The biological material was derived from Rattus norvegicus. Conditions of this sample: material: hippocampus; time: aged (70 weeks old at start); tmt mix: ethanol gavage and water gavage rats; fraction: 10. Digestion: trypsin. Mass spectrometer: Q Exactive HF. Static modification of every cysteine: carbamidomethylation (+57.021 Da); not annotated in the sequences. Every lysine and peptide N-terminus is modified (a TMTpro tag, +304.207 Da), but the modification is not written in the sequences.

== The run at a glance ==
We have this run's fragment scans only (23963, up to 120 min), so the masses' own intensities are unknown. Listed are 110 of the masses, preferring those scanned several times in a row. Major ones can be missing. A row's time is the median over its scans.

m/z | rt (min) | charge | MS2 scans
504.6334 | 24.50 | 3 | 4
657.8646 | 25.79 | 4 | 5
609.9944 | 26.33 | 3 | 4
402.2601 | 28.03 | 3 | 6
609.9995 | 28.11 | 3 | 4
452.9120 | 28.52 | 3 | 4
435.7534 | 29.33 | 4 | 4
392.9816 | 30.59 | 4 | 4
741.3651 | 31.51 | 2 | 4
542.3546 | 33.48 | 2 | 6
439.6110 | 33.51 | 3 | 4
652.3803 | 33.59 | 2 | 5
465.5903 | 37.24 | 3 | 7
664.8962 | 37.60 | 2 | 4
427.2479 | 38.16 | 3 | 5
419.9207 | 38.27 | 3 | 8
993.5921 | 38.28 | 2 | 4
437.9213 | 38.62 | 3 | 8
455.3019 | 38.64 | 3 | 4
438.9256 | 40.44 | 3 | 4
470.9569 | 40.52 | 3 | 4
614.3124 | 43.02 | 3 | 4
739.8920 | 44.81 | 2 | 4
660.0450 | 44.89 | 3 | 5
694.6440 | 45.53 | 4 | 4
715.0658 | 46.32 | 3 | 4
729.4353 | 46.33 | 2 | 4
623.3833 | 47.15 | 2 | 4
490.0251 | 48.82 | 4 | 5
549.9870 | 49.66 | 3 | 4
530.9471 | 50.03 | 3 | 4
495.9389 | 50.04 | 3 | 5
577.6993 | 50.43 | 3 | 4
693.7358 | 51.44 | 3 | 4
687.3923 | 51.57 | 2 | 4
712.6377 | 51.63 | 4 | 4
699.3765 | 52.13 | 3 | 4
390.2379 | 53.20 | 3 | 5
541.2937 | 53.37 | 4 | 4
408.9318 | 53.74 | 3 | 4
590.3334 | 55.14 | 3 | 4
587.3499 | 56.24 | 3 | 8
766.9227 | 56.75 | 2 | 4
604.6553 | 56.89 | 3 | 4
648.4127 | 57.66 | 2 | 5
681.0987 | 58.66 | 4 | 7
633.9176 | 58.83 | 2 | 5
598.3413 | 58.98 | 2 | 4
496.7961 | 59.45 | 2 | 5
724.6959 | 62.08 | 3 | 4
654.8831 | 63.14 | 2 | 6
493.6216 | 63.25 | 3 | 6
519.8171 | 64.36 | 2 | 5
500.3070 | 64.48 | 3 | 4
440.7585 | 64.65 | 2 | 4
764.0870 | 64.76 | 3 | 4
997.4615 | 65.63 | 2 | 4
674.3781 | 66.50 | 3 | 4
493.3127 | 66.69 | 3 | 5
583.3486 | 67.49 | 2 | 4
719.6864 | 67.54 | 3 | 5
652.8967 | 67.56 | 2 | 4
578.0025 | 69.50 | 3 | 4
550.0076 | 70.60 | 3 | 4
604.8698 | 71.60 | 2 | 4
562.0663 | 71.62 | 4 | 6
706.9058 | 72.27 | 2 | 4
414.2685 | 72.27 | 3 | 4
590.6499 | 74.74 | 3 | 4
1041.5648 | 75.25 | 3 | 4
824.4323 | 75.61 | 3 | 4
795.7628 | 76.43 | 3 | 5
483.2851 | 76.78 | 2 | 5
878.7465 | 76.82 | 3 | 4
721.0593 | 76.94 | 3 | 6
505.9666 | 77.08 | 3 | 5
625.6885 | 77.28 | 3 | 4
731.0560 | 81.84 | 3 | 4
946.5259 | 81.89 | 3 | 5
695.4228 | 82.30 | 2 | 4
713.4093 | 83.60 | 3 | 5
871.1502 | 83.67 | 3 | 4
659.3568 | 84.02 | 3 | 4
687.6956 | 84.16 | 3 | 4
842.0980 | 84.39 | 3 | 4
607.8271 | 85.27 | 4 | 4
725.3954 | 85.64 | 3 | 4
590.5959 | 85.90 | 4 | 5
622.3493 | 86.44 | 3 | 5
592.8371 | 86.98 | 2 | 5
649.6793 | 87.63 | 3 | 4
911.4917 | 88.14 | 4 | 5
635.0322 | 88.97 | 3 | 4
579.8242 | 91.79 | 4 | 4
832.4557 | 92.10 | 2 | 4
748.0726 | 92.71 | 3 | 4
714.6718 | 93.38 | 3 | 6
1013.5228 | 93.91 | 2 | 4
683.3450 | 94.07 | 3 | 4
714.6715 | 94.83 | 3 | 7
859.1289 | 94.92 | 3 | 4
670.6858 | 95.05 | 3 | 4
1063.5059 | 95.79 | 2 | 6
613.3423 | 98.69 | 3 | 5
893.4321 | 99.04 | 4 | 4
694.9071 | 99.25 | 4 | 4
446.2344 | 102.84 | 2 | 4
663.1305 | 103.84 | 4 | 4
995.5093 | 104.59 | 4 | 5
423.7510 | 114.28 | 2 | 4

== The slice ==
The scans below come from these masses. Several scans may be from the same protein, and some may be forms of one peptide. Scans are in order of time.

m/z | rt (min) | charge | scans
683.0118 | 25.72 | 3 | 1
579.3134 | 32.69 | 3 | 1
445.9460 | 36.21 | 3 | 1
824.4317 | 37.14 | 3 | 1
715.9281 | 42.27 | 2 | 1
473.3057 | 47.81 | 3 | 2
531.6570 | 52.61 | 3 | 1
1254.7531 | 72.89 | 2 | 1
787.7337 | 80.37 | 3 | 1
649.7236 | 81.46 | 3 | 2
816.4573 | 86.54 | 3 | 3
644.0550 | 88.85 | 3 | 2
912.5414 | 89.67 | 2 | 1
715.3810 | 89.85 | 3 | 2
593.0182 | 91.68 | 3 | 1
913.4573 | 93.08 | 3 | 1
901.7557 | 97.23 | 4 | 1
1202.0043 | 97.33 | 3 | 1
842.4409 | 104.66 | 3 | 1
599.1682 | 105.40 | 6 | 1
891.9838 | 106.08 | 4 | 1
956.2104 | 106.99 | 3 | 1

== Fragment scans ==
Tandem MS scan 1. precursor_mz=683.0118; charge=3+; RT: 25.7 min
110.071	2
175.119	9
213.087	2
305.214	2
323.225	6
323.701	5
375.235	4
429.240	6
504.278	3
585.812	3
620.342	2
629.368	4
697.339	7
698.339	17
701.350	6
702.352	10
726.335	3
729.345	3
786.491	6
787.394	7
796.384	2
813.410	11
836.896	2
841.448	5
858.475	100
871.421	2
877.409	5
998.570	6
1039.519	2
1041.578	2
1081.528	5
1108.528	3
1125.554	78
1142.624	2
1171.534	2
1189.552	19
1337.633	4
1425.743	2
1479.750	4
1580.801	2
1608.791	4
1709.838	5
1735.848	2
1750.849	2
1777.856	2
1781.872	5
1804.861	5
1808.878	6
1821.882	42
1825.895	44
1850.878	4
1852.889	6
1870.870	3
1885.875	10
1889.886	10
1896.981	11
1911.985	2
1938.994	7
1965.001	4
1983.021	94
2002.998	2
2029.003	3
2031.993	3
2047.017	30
Top hit: ANRPDPNTPM(+15.99)EETVR [80%]; else something unlisted [20%]
Source protein: Voltage-gated potassium channel subunit beta-2 (Kcnab2, P62483), if the peptide is right
Interpreted peaks:
858.475	b5
1125.554	y10-CH4SO
2047.017	prec
1189.552	y10
813.410	y7-CH4SO
175.119	y1
841.448	b5-NH3
877.409	y7
1709.838	b13-CH4SO
323.701	b3++
1608.791	b12-CH4SO
629.368	b3-NH3
1337.633	y12-CH4SO
375.235	y3
1479.750	b11-CH4SO
504.278	y4
585.812	b8++
305.214	intact tag
836.896	b12++
1171.534	y10-H2O

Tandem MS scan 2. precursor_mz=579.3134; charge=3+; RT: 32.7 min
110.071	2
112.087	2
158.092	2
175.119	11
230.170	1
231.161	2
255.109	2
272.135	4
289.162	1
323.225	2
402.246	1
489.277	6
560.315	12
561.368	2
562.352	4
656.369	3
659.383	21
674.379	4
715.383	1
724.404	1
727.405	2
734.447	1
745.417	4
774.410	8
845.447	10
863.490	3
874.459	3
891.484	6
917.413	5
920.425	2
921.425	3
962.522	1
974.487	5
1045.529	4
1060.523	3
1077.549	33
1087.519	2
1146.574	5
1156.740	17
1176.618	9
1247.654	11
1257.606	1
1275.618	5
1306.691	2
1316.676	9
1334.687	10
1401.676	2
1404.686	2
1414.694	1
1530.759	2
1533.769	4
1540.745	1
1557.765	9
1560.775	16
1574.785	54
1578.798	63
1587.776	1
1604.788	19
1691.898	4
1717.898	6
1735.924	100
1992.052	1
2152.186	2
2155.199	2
Top hit: RETAEADVASLNR [99%]
Source protein: a variant or close relative of Tropomyosin alpha-1 chain (Tpm1, P04692)
Interpreted peaks:
1735.924	prec
1077.549	b7
659.383	y6
560.315	y5
1247.654	b9
175.119	y1
845.447	y8
1334.687	b10
1176.618	b8
1316.676	b10-H2O
774.410	y7
489.277	y4
891.484	b5
1275.618	y12
1146.574	y11
974.487	y9
745.417	b4-NH3
272.135	y2-NH3
1045.529	y10
674.379	b3-NH3
863.490	a5
1060.523	b7-NH3
874.459	b5-NH3
158.092	y1-NH3
112.087	Imm-R-NH3
231.161	b1++
1306.691	a10
1257.606	y12-H2O
289.162	y2
715.383	b11-H2O++
402.246	y3
962.522	b6

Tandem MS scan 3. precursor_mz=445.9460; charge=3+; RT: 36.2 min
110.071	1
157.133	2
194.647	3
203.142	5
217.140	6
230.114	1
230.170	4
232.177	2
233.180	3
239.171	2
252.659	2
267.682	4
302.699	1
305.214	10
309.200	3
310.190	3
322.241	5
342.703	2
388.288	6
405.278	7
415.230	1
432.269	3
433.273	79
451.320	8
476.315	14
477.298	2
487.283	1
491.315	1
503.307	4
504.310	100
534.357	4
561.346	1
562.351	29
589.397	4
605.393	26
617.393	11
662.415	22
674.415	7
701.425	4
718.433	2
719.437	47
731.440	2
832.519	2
Top hit: GAAIGPGGK [70%]; else GAAGIPGGK [5%]; else something unlisted [25%]
Interpreted peaks, taking the likeliest candidate:
504.310	b3
433.273	b2
719.437	y5
662.415	y4
476.315	a3
617.393	b4
305.214	intact tag
451.320	y1
674.415	b5
405.278	a2
589.397	a4
832.519	y6
491.315	y2-NH3

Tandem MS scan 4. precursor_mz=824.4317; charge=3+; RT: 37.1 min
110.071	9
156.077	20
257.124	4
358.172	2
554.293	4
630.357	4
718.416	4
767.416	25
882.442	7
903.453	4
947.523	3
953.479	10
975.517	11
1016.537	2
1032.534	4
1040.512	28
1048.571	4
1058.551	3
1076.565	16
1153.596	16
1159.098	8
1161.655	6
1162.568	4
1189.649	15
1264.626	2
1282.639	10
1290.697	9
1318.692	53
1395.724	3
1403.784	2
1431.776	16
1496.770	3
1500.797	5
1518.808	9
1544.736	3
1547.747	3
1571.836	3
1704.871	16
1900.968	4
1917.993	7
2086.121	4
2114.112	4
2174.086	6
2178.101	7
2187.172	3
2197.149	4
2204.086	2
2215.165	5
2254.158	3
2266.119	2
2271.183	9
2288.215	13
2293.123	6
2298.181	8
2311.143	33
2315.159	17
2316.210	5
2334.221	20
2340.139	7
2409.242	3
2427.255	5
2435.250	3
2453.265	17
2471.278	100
Top hit: RQEGAETLELSADGRPVTTH [99%]
Source protein: Vesicular glutamate transporter 1 (Slc17a7, Q62634)
Interpreted peaks:
2471.278	prec
1318.692	b9
1040.512	y10
767.416	y7
156.077	y1
1704.871	b13
1076.565	b7
1153.596	y11
1431.776	b10
1189.649	b8
2288.215	a19
975.517	b6
1282.639	y12
953.479	y9
1290.697	a9
110.071	Imm-H
1518.808	b11
2298.181	b19-H2O
1917.993	b15
882.442	y8
1161.655	a8
2215.165	b18
1500.797	b11-H2O
2316.210	b19
2086.121	a17
2114.112	b17
1048.571	a7
554.293	y5
2197.149	b18-H2O
718.416	b3
257.124	y2
1900.968	b15-NH3
2187.172	a18
947.523	a6
1058.551	b7-H2O
1395.724	y13
1571.836	b12-H2O
1496.770	y14
358.172	y3
1403.784	a10
1264.626	y12-H2O

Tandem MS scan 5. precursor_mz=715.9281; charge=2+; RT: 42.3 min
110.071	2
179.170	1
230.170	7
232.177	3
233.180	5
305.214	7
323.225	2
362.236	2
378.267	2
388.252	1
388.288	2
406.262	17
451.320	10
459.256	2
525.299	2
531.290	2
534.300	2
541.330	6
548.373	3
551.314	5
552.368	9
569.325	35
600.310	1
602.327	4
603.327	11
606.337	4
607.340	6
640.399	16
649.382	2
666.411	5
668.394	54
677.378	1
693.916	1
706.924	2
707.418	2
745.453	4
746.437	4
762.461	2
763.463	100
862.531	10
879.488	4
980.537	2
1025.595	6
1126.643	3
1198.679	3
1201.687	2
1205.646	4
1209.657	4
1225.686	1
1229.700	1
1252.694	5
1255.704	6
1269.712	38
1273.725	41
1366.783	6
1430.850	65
Top hit: TYVPNTK [99%]
Source protein: Calcium-binding and coiled-coil domain-containing protein 1 (Calcoco1, Q66HR5)
Interpreted peaks:
763.463	y4
1430.850	prec
668.394	b3
569.325	b2
406.262	b1
640.399	a3
862.531	y5
451.320	y1
552.368	y2
305.214	intact tag
1025.595	y6
541.330	a2
551.314	b2-H2O
666.411	y3
879.488	b5
746.437	y4-NH3
745.453	y4-H2O
378.267	a1
980.537	b6
707.418	prec-NH3++
706.924	prec-H2O++
649.382	y3-NH3

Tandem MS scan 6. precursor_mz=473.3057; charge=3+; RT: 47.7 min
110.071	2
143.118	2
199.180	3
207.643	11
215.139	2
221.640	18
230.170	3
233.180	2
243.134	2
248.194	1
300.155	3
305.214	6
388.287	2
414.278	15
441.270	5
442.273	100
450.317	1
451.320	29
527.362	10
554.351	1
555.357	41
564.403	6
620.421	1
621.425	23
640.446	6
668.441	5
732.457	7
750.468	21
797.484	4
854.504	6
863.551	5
Top hit: HIIEGLK [99%]
Source protein: Voltage-gated potassium channel subunit beta-2 (Kcnab2, P62483) (or a close relative)
Interpreted peaks:
442.273	b1
555.357	b2
451.320	y1
621.425	y3
750.468	y4
221.640	b1++
414.278	a1
527.362	a2
732.457	y4-H2O
305.214	intact tag
564.403	y2
640.446	a3
854.504	b5
863.551	y5
668.441	b3
797.484	b4
300.155	int. IEG
215.139	int. IE-CO
110.071	Imm-H
243.134	int. IE

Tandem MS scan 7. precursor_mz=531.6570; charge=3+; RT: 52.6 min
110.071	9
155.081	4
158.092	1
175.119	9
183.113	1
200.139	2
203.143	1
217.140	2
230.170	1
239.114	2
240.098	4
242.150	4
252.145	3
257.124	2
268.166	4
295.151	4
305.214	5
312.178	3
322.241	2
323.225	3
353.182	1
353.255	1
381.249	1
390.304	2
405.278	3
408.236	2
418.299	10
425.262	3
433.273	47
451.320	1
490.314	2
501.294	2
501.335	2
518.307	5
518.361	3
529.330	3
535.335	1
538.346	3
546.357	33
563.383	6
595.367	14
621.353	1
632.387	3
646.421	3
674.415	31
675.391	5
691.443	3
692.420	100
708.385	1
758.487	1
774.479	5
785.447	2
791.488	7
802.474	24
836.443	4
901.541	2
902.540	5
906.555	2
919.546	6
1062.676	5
Top hit: QLQQVPGLLHR [99%]
Source protein: Tubulin tyrosine ligase like 12 (Ttll12, D4A1Q9)
Interpreted peaks:
692.420	y6
433.273	b1
546.357	b2
674.415	b3
802.474	b4
595.367	y5
175.119	y1
110.071	Imm-H
791.488	y7
919.546	y8
675.391	y6-NH3
774.479	a4
305.214	intact tag
518.307	int. PGLLH
268.166	int. PGL
295.151	y2-NH3
155.081	int. PG
242.150	int. LQ
425.262	y3
646.421	a3
312.178	y2
405.278	a1
518.361	a2
538.346	y4
529.330	b2-NH3
785.447	b4-NH3
901.541	b5
408.236	y3-NH3
257.124	int. QQ
381.249	int. PGLL
158.092	y1-NH3

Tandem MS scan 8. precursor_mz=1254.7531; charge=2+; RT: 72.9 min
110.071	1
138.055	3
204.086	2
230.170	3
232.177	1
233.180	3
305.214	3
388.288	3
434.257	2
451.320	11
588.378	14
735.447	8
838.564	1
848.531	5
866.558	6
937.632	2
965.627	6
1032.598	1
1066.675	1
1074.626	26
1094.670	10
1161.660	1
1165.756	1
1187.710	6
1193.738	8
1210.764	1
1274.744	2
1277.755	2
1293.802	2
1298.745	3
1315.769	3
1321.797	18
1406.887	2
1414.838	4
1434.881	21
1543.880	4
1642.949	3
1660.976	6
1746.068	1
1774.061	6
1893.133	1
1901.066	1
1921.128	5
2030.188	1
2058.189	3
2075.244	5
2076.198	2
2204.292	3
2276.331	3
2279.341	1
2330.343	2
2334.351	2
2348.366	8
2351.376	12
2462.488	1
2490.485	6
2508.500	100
Top hit: EKVEVQLPELFHK [99%]
Source protein: Voltage-gated potassium channel subunit beta-2 (Kcnab2, P62483)
Interpreted peaks:
2508.500	prec
1074.626	y6
1434.881	b7
1321.797	b6
588.378	y2
451.320	y1
1094.670	b4
1193.738	b5
735.447	y3
1660.976	b9
866.558	b2
1774.061	b10
965.627	b3
1187.710	y7
848.531	y4
1921.128	b11
2075.244	y12
1414.838	y9
1543.880	y10
305.214	intact tag
1315.769	y8
2058.189	b12
1298.745	y8-NH3
1642.949	y11
1406.887	a7
434.257	b1
1293.802	a6
937.632	a3
838.564	a2
1066.675	a4
2030.188	a12
110.071	Imm-H
1746.068	a10
1893.133	a11

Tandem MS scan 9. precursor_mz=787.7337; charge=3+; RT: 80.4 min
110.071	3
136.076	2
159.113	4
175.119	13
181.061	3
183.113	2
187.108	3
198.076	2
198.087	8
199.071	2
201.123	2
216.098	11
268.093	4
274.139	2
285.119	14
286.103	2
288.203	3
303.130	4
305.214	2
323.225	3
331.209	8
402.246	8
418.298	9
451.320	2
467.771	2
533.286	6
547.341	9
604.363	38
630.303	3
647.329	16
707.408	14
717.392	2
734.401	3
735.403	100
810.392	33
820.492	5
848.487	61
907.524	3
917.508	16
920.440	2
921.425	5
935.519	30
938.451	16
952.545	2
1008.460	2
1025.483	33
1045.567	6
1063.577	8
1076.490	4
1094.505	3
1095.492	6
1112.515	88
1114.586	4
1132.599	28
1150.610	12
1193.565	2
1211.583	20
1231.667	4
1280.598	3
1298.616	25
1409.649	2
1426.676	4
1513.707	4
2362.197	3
Top hit: LEGMLSQSVSSQYNMAGVR [99%]
Source protein: Methylosome subunit pICln (Clns1a, Q04753)
Interpreted peaks:
735.403	b4
1112.515	y10
848.487	b5
604.363	b3
1025.483	y9
810.392	y7
935.519	b6
1132.599	b8-H2O
1298.616	y12
1211.583	y11
917.508	b6-H2O
938.451	y8
647.329	y6
285.119	int. SQS-H2O
707.408	a4
175.119	y1
1150.610	b8
216.098	int. SQ
418.298	b1
547.341	b2
198.087	int. SQ-H2O
402.246	y4
331.209	y3
1063.577	b7
533.286	y5
1095.492	y10-NH3
1045.567	b7-H2O
820.492	a5
921.425	y8-NH3
159.113	int. SV-CO
303.130	int. SQS
1426.676	y13
1513.707	y14
1231.667	b9-H2O
1280.598	y12-H2O
187.108	int. SV
1094.505	y10-H2O
907.524	a6
630.303	y6-NH3
1008.460	y9-NH3
201.123	int. LS
1409.649	y13-NH3
305.214	intact tag
136.076	Imm-Y
1193.565	y11-H2O
274.139	int. SVS
183.113	int. LS-H2O
717.392	b4-H2O

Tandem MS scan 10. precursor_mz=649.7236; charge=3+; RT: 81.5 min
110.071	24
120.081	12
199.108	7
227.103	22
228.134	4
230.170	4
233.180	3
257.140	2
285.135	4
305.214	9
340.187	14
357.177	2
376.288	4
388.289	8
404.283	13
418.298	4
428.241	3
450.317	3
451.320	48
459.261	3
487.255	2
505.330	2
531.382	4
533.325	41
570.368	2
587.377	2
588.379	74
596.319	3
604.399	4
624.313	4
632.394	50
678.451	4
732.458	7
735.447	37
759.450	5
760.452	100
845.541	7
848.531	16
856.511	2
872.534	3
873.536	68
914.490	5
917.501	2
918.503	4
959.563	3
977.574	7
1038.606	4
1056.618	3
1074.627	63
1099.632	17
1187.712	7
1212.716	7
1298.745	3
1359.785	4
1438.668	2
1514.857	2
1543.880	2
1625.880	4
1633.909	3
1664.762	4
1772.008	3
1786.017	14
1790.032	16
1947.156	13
Relative to scan 8, the neutral mass is about 561.34 Da lighter. Shared peaks include scan 8's y1, y2, y3, y4, y6, y7 and y10. Shifted by that mass: that scan's b3 to 404.283 (b1 here), b4 to 533.325 (b2 here), b5 to 632.394 (b3 here), b6 to 760.452 (b4 here), b7 to 873.536 (b5 here).
Top hit: VEVQLPELFHK [99%]
Source protein: Voltage-gated potassium channel subunit beta-2 (Kcnab2, P62483)
Interpreted peaks:
760.452	b4
588.379	y2
873.536	b5
1074.627	y6
632.394	b3
451.320	y1
533.325	b2
735.447	y3
110.071	Imm-H
227.103	int. PE
1099.632	b7
848.531	y4
340.187	int. LPE
1947.156	prec
404.283	b1
120.081	Imm-F
305.214	intact tag
199.108	int. PE-CO
977.574	y5
732.458	a4
1187.712	y7
845.541	a5
1212.716	b8
285.135	int. FH
604.399	a3
1359.785	b9
376.288	a1
624.313	int. PELFH
228.134	int. VQ
1298.745	y8-NH3
959.563	y5-H2O
1056.618	y6-H2O
1543.880	y10
505.330	a2
856.511	b5-NH3
570.368	y2-H2O
257.140	int. FH-CO
357.177	int. EVQ
487.255	int. PELF

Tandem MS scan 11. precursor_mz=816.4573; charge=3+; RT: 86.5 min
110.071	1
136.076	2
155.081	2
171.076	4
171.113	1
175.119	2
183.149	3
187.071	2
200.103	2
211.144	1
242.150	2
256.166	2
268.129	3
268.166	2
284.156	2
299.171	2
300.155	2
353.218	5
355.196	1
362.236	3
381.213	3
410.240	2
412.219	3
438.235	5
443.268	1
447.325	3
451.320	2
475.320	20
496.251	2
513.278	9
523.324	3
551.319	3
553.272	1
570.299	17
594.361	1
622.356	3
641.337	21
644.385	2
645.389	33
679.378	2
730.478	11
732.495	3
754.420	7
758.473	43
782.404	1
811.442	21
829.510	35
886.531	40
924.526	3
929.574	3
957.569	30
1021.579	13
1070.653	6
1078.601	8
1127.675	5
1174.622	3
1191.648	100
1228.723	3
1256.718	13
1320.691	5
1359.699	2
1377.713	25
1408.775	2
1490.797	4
Top hit: GLP(+15.99)GIAGALGEP(+15.99)GPLGIAGPP(+15.99)GAR [70%]; else something unlisted [30%]
Source protein: Collagen type I alpha 2 chain (Col1a2, A0ABK0LNC6), if the peptide is right
Interpreted peaks:
1191.648	y13
758.473	b5
886.531	b7
829.510	b6
645.389	b4
957.569	b8
1377.713	y15
811.442	y9
641.337	y7
475.320	b2
570.299	y6
1256.718	b11
1021.579	y11
730.478	a5
513.278	y5
1078.601	y12
754.420	y8
1070.653	b9
438.235	int. P(+15.99)GPLG
1320.691	y14
1127.675	b10
171.076	int. P(+15.99)G
1490.797	y16
929.574	a8
381.213	int. P(+15.99)GPL
551.319	int. P(+15.99)GPLGI
924.526	y10
362.236	b1
1174.622	y13-NH3
268.129	int. P(+15.99)GP
447.325	a2
412.219	int. P(+15.99)GIAG
1228.723	a11
183.149	int. PL-CO
175.119	y1
496.251	y5-NH3
268.166	int. GPL
1359.699	y15-H2O
300.155	int. LGE
155.081	int. GP
242.150	int. GIA
187.071	int. GE
1408.775	b13-H2O
200.103	y4-NH3++
299.171	int. GIAG
171.113	int. GI
355.196	int. P(+15.99)GIA
553.272	y6-NH3
211.144	int. PL

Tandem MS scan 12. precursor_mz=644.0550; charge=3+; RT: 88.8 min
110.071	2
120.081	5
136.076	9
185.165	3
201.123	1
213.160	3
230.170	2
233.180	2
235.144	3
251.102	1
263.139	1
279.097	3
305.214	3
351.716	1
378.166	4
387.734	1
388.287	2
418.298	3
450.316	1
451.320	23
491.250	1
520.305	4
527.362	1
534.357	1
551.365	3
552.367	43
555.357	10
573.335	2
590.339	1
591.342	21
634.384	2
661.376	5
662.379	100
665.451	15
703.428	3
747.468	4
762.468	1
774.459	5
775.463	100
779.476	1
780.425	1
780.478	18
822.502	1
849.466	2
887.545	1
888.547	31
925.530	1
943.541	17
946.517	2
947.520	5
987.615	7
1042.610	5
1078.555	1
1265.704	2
Top hit: GSAAAIIVYDITK [99%]
Source protein: RAB22A, member RAS oncogene family (Predicted), isoform CRA_b (Rab22a, A0A9K3Y893)
Interpreted peaks:
775.463	b6
662.379	b5
552.367	y2
888.547	b7
451.320	y1
591.342	b4
780.478	y4
943.541	y5
665.451	y3
136.076	Imm-Y
987.615	b8
1042.610	y6
747.468	a6
378.166	int. VYD
520.305	b3
279.097	int. YD
305.214	intact tag
185.165	int. IV-CO
235.144	int. VY-CO
213.160	int. IV
1265.704	b10
573.335	b4-H2O
634.384	a5
491.250	int. IVYD
263.139	int. VY
925.530	y5-H2O
534.357	y2-H2O
762.468	y4-H2O
251.102	int. YD-CO

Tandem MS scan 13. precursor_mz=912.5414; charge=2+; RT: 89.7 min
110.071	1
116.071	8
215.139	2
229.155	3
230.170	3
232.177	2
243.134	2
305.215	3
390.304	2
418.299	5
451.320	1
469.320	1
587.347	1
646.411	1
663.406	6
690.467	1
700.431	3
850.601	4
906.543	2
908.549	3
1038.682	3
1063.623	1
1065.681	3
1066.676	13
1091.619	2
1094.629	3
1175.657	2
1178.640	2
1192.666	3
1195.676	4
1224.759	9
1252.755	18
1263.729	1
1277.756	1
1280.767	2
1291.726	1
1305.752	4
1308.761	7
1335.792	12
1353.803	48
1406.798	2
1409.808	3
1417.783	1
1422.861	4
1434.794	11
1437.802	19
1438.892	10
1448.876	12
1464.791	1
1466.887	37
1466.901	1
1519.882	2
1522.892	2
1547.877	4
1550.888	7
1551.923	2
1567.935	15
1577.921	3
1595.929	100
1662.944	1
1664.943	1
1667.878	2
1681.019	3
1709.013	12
Top hit: IKSEWTLELP [99%]
Source protein: Branched-chain-amino-acid aminotransferase, cytosolic (Bcat1, P54690)
Interpreted peaks:
1595.929	b8
1353.803	b6
1466.887	b7
1252.755	b5
1567.935	a8
1066.676	b4
1448.876	b7-H2O
1709.013	b9
1335.792	b6-H2O
1438.892	a7
1224.759	a5
116.071	y1
418.299	b1
850.601	b2
1681.019	a9
229.155	y2
1038.682	a4
1577.921	b8-H2O
305.215	intact tag
1406.798	y9
243.134	int. LE
215.139	int. TL
390.304	a1

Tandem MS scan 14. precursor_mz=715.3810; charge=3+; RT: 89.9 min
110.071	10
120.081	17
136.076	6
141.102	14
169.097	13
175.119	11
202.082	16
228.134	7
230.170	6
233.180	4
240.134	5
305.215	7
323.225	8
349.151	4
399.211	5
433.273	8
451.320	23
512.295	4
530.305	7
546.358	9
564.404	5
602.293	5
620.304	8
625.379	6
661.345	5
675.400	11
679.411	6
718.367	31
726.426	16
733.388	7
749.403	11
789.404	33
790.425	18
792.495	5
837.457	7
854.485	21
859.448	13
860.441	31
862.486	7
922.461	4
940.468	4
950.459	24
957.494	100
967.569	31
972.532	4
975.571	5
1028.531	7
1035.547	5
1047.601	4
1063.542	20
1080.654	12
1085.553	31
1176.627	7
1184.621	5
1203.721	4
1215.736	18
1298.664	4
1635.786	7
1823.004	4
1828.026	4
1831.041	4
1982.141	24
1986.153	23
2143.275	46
Top hit: unidentified
Several fragments fit a peptide of similar m/z: QLEDCLILQTLLHSR/3 at m/z 715.07, with y1 175.119, y3 399.211, y4 512.295, b2 546.358, y5 625.379, b3 675.400, y6 726.426, b4 790.425, y7 854.485, b5 950.459, y8 967.569, b6 1063.542, y9 1080.654, b7 1176.627

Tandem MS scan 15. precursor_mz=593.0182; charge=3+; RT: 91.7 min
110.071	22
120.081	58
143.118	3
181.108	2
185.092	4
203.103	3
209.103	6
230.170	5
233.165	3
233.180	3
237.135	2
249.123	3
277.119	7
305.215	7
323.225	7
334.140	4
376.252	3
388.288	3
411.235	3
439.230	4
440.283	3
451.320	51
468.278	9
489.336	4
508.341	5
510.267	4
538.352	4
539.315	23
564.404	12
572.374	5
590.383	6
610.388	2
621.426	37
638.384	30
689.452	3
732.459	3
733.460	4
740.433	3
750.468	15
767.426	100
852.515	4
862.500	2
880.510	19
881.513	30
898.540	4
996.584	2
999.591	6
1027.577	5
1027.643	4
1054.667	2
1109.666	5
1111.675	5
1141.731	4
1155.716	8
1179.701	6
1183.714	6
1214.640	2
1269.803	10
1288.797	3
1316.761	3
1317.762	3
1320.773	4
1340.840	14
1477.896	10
Top hit: YAVELFEGLK [99%]
Source protein: Branched-chain-amino-acid aminotransferase, cytosolic (Bcat1, P54690)
Interpreted peaks:
767.426	b4
120.081	Imm-F
451.320	y1
621.426	y3
638.384	b3
539.315	b2
880.510	b5
750.468	y4
564.404	y2
468.278	b1
277.119	int. FE
305.215	intact tag
1027.577	b6
852.515	a5
334.140	int. FEG
249.123	int. FE-CO
732.459	y4-H2O
440.283	a1
862.500	b5-H2O
610.388	a3

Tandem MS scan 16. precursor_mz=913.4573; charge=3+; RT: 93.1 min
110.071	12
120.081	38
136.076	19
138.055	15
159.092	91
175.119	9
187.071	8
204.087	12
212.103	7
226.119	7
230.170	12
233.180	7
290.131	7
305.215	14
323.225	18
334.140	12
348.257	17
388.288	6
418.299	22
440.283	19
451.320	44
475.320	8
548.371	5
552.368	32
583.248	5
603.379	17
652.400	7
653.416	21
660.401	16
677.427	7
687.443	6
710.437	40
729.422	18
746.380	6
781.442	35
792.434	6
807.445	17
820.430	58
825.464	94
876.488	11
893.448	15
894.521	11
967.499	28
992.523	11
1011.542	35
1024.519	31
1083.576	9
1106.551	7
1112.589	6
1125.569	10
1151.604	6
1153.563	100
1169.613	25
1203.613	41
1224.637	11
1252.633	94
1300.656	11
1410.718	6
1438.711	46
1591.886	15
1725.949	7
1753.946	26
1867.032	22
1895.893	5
Top hit: LGQGCFGEVWMGTWN(+0.98)GTTK [99%]
Source protein: Tyrosine-protein kinase Yes (Yes1, F1LM93)
Interpreted peaks:
1153.563	b8
1252.633	b9
825.464	y5
159.092	Imm-W
820.430	b5
1438.711	b10
451.320	y1
710.437	y4
120.081	Imm-F
1011.542	y6
552.368	y2
1024.519	b7
967.499	b6
1169.613	y8
418.299	b1
653.416	y3
603.379	b3
660.401	b4
305.215	intact tag
334.140	int. FGE
1300.656	y9
1224.637	a9
1125.569	a8
187.071	int. GE
475.320	b2
1410.718	a10
1151.604	y8-H2O
1112.589	y7
792.434	a5
1895.893	b14-H2O

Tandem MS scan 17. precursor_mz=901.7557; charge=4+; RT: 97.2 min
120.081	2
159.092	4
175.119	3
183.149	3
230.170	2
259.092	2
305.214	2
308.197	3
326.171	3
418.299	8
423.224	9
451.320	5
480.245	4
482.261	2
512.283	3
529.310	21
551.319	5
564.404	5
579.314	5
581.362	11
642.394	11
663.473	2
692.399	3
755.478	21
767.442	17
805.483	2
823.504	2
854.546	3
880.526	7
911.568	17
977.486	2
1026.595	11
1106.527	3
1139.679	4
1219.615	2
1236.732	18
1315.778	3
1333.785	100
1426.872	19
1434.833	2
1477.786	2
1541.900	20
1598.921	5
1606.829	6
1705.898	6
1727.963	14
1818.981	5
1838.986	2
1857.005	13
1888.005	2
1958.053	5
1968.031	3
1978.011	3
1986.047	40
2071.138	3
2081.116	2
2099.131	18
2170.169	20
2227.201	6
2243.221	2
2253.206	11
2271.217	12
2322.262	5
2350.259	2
Top hit: LYWINKDGEEELATPPLDGVILPGVTR [99%]
Source protein: Branched-chain-amino-acid aminotransferase, cytosolic (Bcat1, P54690)
Interpreted peaks:
1333.785	y13
1986.047	b11
755.478	y7
529.310	y5
1541.900	b7
2170.169	b13
1426.872	b6
2099.131	b12
1236.732	y12
911.568	y9
767.442	b3
1727.963	b9
1857.005	b10
2271.217	b14
642.394	y6
2253.206	b14-H2O
581.362	b2
1026.595	y10
423.224	int. PPLD
418.299	b1
880.526	b4
1958.053	a11
1598.921	b8
579.314	int. PPLDGV
1139.679	y11
480.245	int. PPLDG
159.092	Imm-W
1968.031	b11-H2O
326.171	int. PLD
1315.778	y13-H2O
2071.138	a12
854.546	y8
512.283	y5-NH3
308.197	int. PPL
175.119	y1
1434.833	y14
2243.221	a14
305.214	intact tag
259.092	int. EE
482.261	int. PLDGV
1838.986	b10-H2O
2350.259	b15-H2O
2081.116	b12-H2O

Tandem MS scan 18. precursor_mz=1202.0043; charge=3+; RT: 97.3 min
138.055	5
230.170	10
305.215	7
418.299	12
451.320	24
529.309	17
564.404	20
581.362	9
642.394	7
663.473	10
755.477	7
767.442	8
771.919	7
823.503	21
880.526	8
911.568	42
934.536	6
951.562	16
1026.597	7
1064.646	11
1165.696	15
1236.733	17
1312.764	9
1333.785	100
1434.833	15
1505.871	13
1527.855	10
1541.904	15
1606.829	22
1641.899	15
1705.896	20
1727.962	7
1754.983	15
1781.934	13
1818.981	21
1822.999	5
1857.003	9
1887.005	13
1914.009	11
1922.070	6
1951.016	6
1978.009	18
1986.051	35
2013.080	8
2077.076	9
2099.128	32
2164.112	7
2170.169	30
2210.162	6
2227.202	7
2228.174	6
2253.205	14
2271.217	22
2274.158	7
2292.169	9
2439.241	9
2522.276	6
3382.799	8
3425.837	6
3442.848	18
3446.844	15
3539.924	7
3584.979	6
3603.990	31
Same neutral mass as scan 17, in a different charge state and at about the same time. The peaks in common include scan 17's y5, y6, y7, y9, y10, y12, y13 and y14.
Top hit: LYWINKDGEEELATPPLDGVILPGVTR [99%]
Source protein: Branched-chain-amino-acid aminotransferase, cytosolic (Bcat1, P54690)
Interpreted peaks:
1333.785	y13
911.568	y9
1986.051	b11
2099.128	b12
3603.990	prec
2170.169	b13
2271.217	b14
529.309	y5
1236.733	y12
1541.904	b7
1434.833	y14
2253.205	b14-H2O
1505.871	y15
418.299	b1
1857.003	b10
581.362	b2
880.526	b4
767.442	b3
1727.962	b9
305.215	intact tag
642.394	y6
1026.597	y10
755.477	y7

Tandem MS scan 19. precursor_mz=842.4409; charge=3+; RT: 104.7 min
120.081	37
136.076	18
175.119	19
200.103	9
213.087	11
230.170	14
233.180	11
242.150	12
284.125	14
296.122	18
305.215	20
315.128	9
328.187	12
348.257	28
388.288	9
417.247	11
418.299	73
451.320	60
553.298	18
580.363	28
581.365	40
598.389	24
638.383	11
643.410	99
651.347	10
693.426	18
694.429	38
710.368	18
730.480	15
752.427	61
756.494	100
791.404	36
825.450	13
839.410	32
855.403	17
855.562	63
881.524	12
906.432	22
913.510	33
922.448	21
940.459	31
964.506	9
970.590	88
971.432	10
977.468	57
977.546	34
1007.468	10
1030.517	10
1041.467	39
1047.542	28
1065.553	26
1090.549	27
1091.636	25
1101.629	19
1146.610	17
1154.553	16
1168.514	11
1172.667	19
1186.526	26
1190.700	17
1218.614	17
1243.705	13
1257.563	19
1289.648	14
Top hit: LPQLVDMAAQIADGM(+15.99)AYIER [99%]
Source protein: Tyrosine-protein kinase Yes (Yes1, F1LM93)
Interpreted peaks:
756.494	b4
643.410	b3
970.590	b6
418.299	b1
855.562	b5
977.468	y9-CH4SO
1041.467	y9
791.404	y7-CH4SO
1090.549	y10-CH4SO
906.432	y8-CH4SO
305.215	intact tag
1101.629	b7
1172.667	b8
175.119	y1
136.076	Imm-Y
553.298	int. PQLVD
1218.614	y11-CH4SO
855.403	y7
1154.553	y10
1289.648	y12-CH4SO
1243.705	b9
328.187	int. LVD
417.247	y3
651.347	y5

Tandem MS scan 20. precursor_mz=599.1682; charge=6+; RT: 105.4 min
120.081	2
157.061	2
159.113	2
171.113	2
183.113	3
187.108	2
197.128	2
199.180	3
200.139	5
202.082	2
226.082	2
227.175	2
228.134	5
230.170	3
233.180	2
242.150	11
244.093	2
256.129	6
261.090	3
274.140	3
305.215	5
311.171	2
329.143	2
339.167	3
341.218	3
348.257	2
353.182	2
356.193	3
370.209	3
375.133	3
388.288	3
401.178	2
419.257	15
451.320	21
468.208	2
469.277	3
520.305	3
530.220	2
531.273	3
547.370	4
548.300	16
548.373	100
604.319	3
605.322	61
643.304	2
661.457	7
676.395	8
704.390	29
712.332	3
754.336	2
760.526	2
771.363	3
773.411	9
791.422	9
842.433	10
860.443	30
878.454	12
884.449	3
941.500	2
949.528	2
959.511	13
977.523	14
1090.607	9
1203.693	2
Top hit: NEGVSSVLLGASNAEQLMENIGAIQVLPK [90%]
Source protein: Voltage-gated potassium channel subunit beta-2 (Kcnab2, P62483)
Interpreted peaks:
548.373	y2
605.322	b3
860.443	b6-H2O
704.390	b4
451.320	y1
548.300	b2
419.257	b1
977.523	b7
959.511	b7-H2O
878.454	b6
242.150	int. QL
773.411	b5-H2O
1090.607	b8
791.422	b5
676.395	a4
661.457	y3
256.129	int. VSS-H2O
228.134	int. NI
305.215	intact tag
200.139	int. NI-CO
199.180	int. LL-CO
261.090	int. ME
274.140	int. VSS
520.305	a2
370.209	int. GAIQ
341.218	int. IQV
356.193	int. NIGA
531.273	b2-NH3
375.133	int. MEN
949.528	a7
226.082	int. EN-H2O
227.175	int. LL
159.113	int. VS-CO
244.093	int. EN
171.113	int. LG
202.082	int. SN
1203.693	b9
760.526	y4
187.108	int. VS
329.143	int. AEQ

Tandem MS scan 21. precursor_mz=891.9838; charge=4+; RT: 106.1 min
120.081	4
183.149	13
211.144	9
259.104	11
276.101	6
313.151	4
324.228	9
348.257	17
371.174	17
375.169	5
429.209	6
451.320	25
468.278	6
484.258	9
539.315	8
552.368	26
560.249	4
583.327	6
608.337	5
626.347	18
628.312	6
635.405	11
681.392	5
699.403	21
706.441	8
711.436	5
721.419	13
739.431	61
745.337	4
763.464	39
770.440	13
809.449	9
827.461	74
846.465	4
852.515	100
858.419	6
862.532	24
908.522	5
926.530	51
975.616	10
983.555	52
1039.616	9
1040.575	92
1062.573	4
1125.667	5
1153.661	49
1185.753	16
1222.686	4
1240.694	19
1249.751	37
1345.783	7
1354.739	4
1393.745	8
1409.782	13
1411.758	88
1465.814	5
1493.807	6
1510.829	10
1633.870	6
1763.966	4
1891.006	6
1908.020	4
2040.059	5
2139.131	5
Top hit: YASILMGISNGVGTLSGMVCPIIVGAM(+15.99)TK [70%]; else YASILMGISNGVGTLSGMVCPLIVGAM(+15.99)TK [25%]
Source protein: Vesicular glutamate transporter 1 (Slc17a7, Q62634) (or a close relative)
Interpreted peaks, taking the likeliest candidate:
852.515	b5
1040.575	b7
1411.758	b11
827.461	y5
739.431	b4
983.555	b6
926.530	y6
1153.661	b8
763.464	y5-CH4SO
1249.751	y9
552.368	y2
451.320	y1
862.532	y6-CH4SO
699.403	y3
1240.694	b9
626.347	b3
371.174	int. CPI
1185.753	y9-CH4SO
770.440	y4
1409.782	y10
183.149	int. PI-CO
721.419	b4-H2O
259.104	int. SNG
635.405	y3-CH4SO
975.616	y7-CH4SO
1510.829	b12
211.144	int. PI
484.258	int. CPII
324.228	int. PII
1039.616	y7
809.449	y5-H2O
706.441	y4-CH4SO
1393.745	b11-H2O
539.315	b2
1345.783	y10-CH4SO
468.278	b1
276.101	int. SGM
1493.807	b12-NH3
1125.667	a8
2139.131	b19-NH3
375.169	int. SGMV
2040.059	b18-NH3
711.436	a4
608.337	b3-H2O
908.522	y6-H2O
681.392	y3-H2O
1354.739	b10
1908.020	b17-H2O
1222.686	b9-H2O
1763.966	b15-H2O

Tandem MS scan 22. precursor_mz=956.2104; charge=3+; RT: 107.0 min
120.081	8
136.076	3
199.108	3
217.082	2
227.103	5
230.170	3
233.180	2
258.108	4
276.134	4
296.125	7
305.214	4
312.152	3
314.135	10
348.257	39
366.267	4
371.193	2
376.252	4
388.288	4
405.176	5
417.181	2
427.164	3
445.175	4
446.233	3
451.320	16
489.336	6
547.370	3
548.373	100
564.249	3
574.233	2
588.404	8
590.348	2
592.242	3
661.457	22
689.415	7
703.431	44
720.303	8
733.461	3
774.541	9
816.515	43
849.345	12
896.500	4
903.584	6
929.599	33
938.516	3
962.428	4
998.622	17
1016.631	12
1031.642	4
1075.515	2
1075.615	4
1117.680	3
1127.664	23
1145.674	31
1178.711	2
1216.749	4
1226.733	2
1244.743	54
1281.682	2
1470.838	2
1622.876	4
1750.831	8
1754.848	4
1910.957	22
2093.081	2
Top hit: ALVDILSEVPESMFQEILPK [99%]
Source protein: Myb-binding protein 1A (Mybbp1a, O35821)
Interpreted peaks:
548.373	y2
1244.743	b9
703.431	b4
816.515	b5
348.257	a1
929.599	b6
1145.674	b8
1127.664	b8-H2O
661.457	y3
998.622	b7-H2O
451.320	y1
1016.631	b7
314.135	int. PES
774.541	y4
120.081	Imm-F
588.404	b3
720.303	int. PESMFQ
296.125	int. PES-H2O
903.584	y5
489.336	b2
405.176	int. FQE
227.103	int. PE
258.108	int. QE
276.134	int. FQ
376.252	b1
305.214	intact tag
1622.876	y11
445.175	int. PESM
1031.642	y6
1216.749	a9
592.242	int. PESMF
1117.680	a8
199.108	int. PE-CO
1226.733	b9-H2O
1178.711	y7
217.082	int. SE
371.193	int. QEI
2093.081	b16
1470.838	b11

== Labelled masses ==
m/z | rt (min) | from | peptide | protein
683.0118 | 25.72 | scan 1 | ANRPDPNTPM(+15.99)EETVR (uncertain) | Kcnab2, if the peptide is right
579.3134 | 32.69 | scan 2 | RETAEADVASLNR | a variant or close relative of Tpm1
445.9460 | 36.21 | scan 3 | GAAIGPGGK (uncertain) | -
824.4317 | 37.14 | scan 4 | RQEGAETLELSADGRPVTTH | Slc17a7
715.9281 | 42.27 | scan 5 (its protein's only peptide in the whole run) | TYVPNTK | Calcoco1 (rests on one peptide)
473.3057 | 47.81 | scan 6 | HIIEGLK | Kcnab2 (or a close relative)
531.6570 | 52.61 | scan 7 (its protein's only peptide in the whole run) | QLQQVPGLLHR | Ttll12 (rests on one peptide)
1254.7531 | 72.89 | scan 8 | EKVEVQLPELFHK | Kcnab2
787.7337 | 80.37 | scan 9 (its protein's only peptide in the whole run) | LEGMLSQSVSSQYNMAGVR | Clns1a (rests on one peptide)
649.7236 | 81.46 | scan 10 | VEVQLPELFHK | Kcnab2
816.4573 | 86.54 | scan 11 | GLP(+15.99)GIAGALGEP(+15.99)GPLGIAGPP(+15.99)GAR (uncertain) | Col1a2, if the peptide is right
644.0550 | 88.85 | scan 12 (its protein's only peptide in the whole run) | GSAAAIIVYDITK | Rab22a (rests on one peptide)
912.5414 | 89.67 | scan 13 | IKSEWTLELP | Bcat1
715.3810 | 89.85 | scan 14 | not assigned | -
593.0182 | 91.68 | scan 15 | YAVELFEGLK | Bcat1
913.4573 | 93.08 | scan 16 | LGQGCFGEVWMGTWN(+0.98)GTTK | Yes1
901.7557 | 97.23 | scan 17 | LYWINKDGEEELATPPLDGVILPGVTR | Bcat1
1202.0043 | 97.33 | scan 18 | LYWINKDGEEELATPPLDGVILPGVTR | Bcat1
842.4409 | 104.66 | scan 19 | LPQLVDMAAQIADGM(+15.99)AYIER | Yes1
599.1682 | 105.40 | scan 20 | NEGVSSVLLGASNAEQLMENIGAIQVLPK | Kcnab2
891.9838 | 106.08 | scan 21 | YASILMGISNGVGTLSGMVCPIIVGAM(+15.99)TK (I or L uncertain) | Slc17a7 (or a close relative)
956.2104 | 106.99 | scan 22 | ALVDILSEVPESMFQEILPK | Mybbp1a

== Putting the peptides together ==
- Scans 4 and 21: 2 peptides of Vesicular glutamate transporter 1 (Slc17a7, Q62634). These scans cover residues 26-45 and 433-461 of its 560 residues. 1 of the peptides could also come from a close relative.
- Scans 6, 8, 10 and 20: 4 peptides of Voltage-gated potassium channel subunit beta-2 (Kcnab2, P62483). These scans cover residues 135-141, 223-235 and 314-342 of its 367 residues. 1 of the peptides could also come from a close relative. Scan 1 may belong here too.
- Scans 13, 15, 17 and 18: 3 peptides of Branched-chain-amino-acid aminotransferase, cytosolic (Bcat1, P54690). These scans cover residues 115-124, 290-316 and 402-411 of its 411 residues.
- Scans 16 and 19: 2 peptides of Tyrosine-protein kinase Yes (Yes1, F1LM93). These scans cover residues 281-299 and 368-387 of its 541 residues.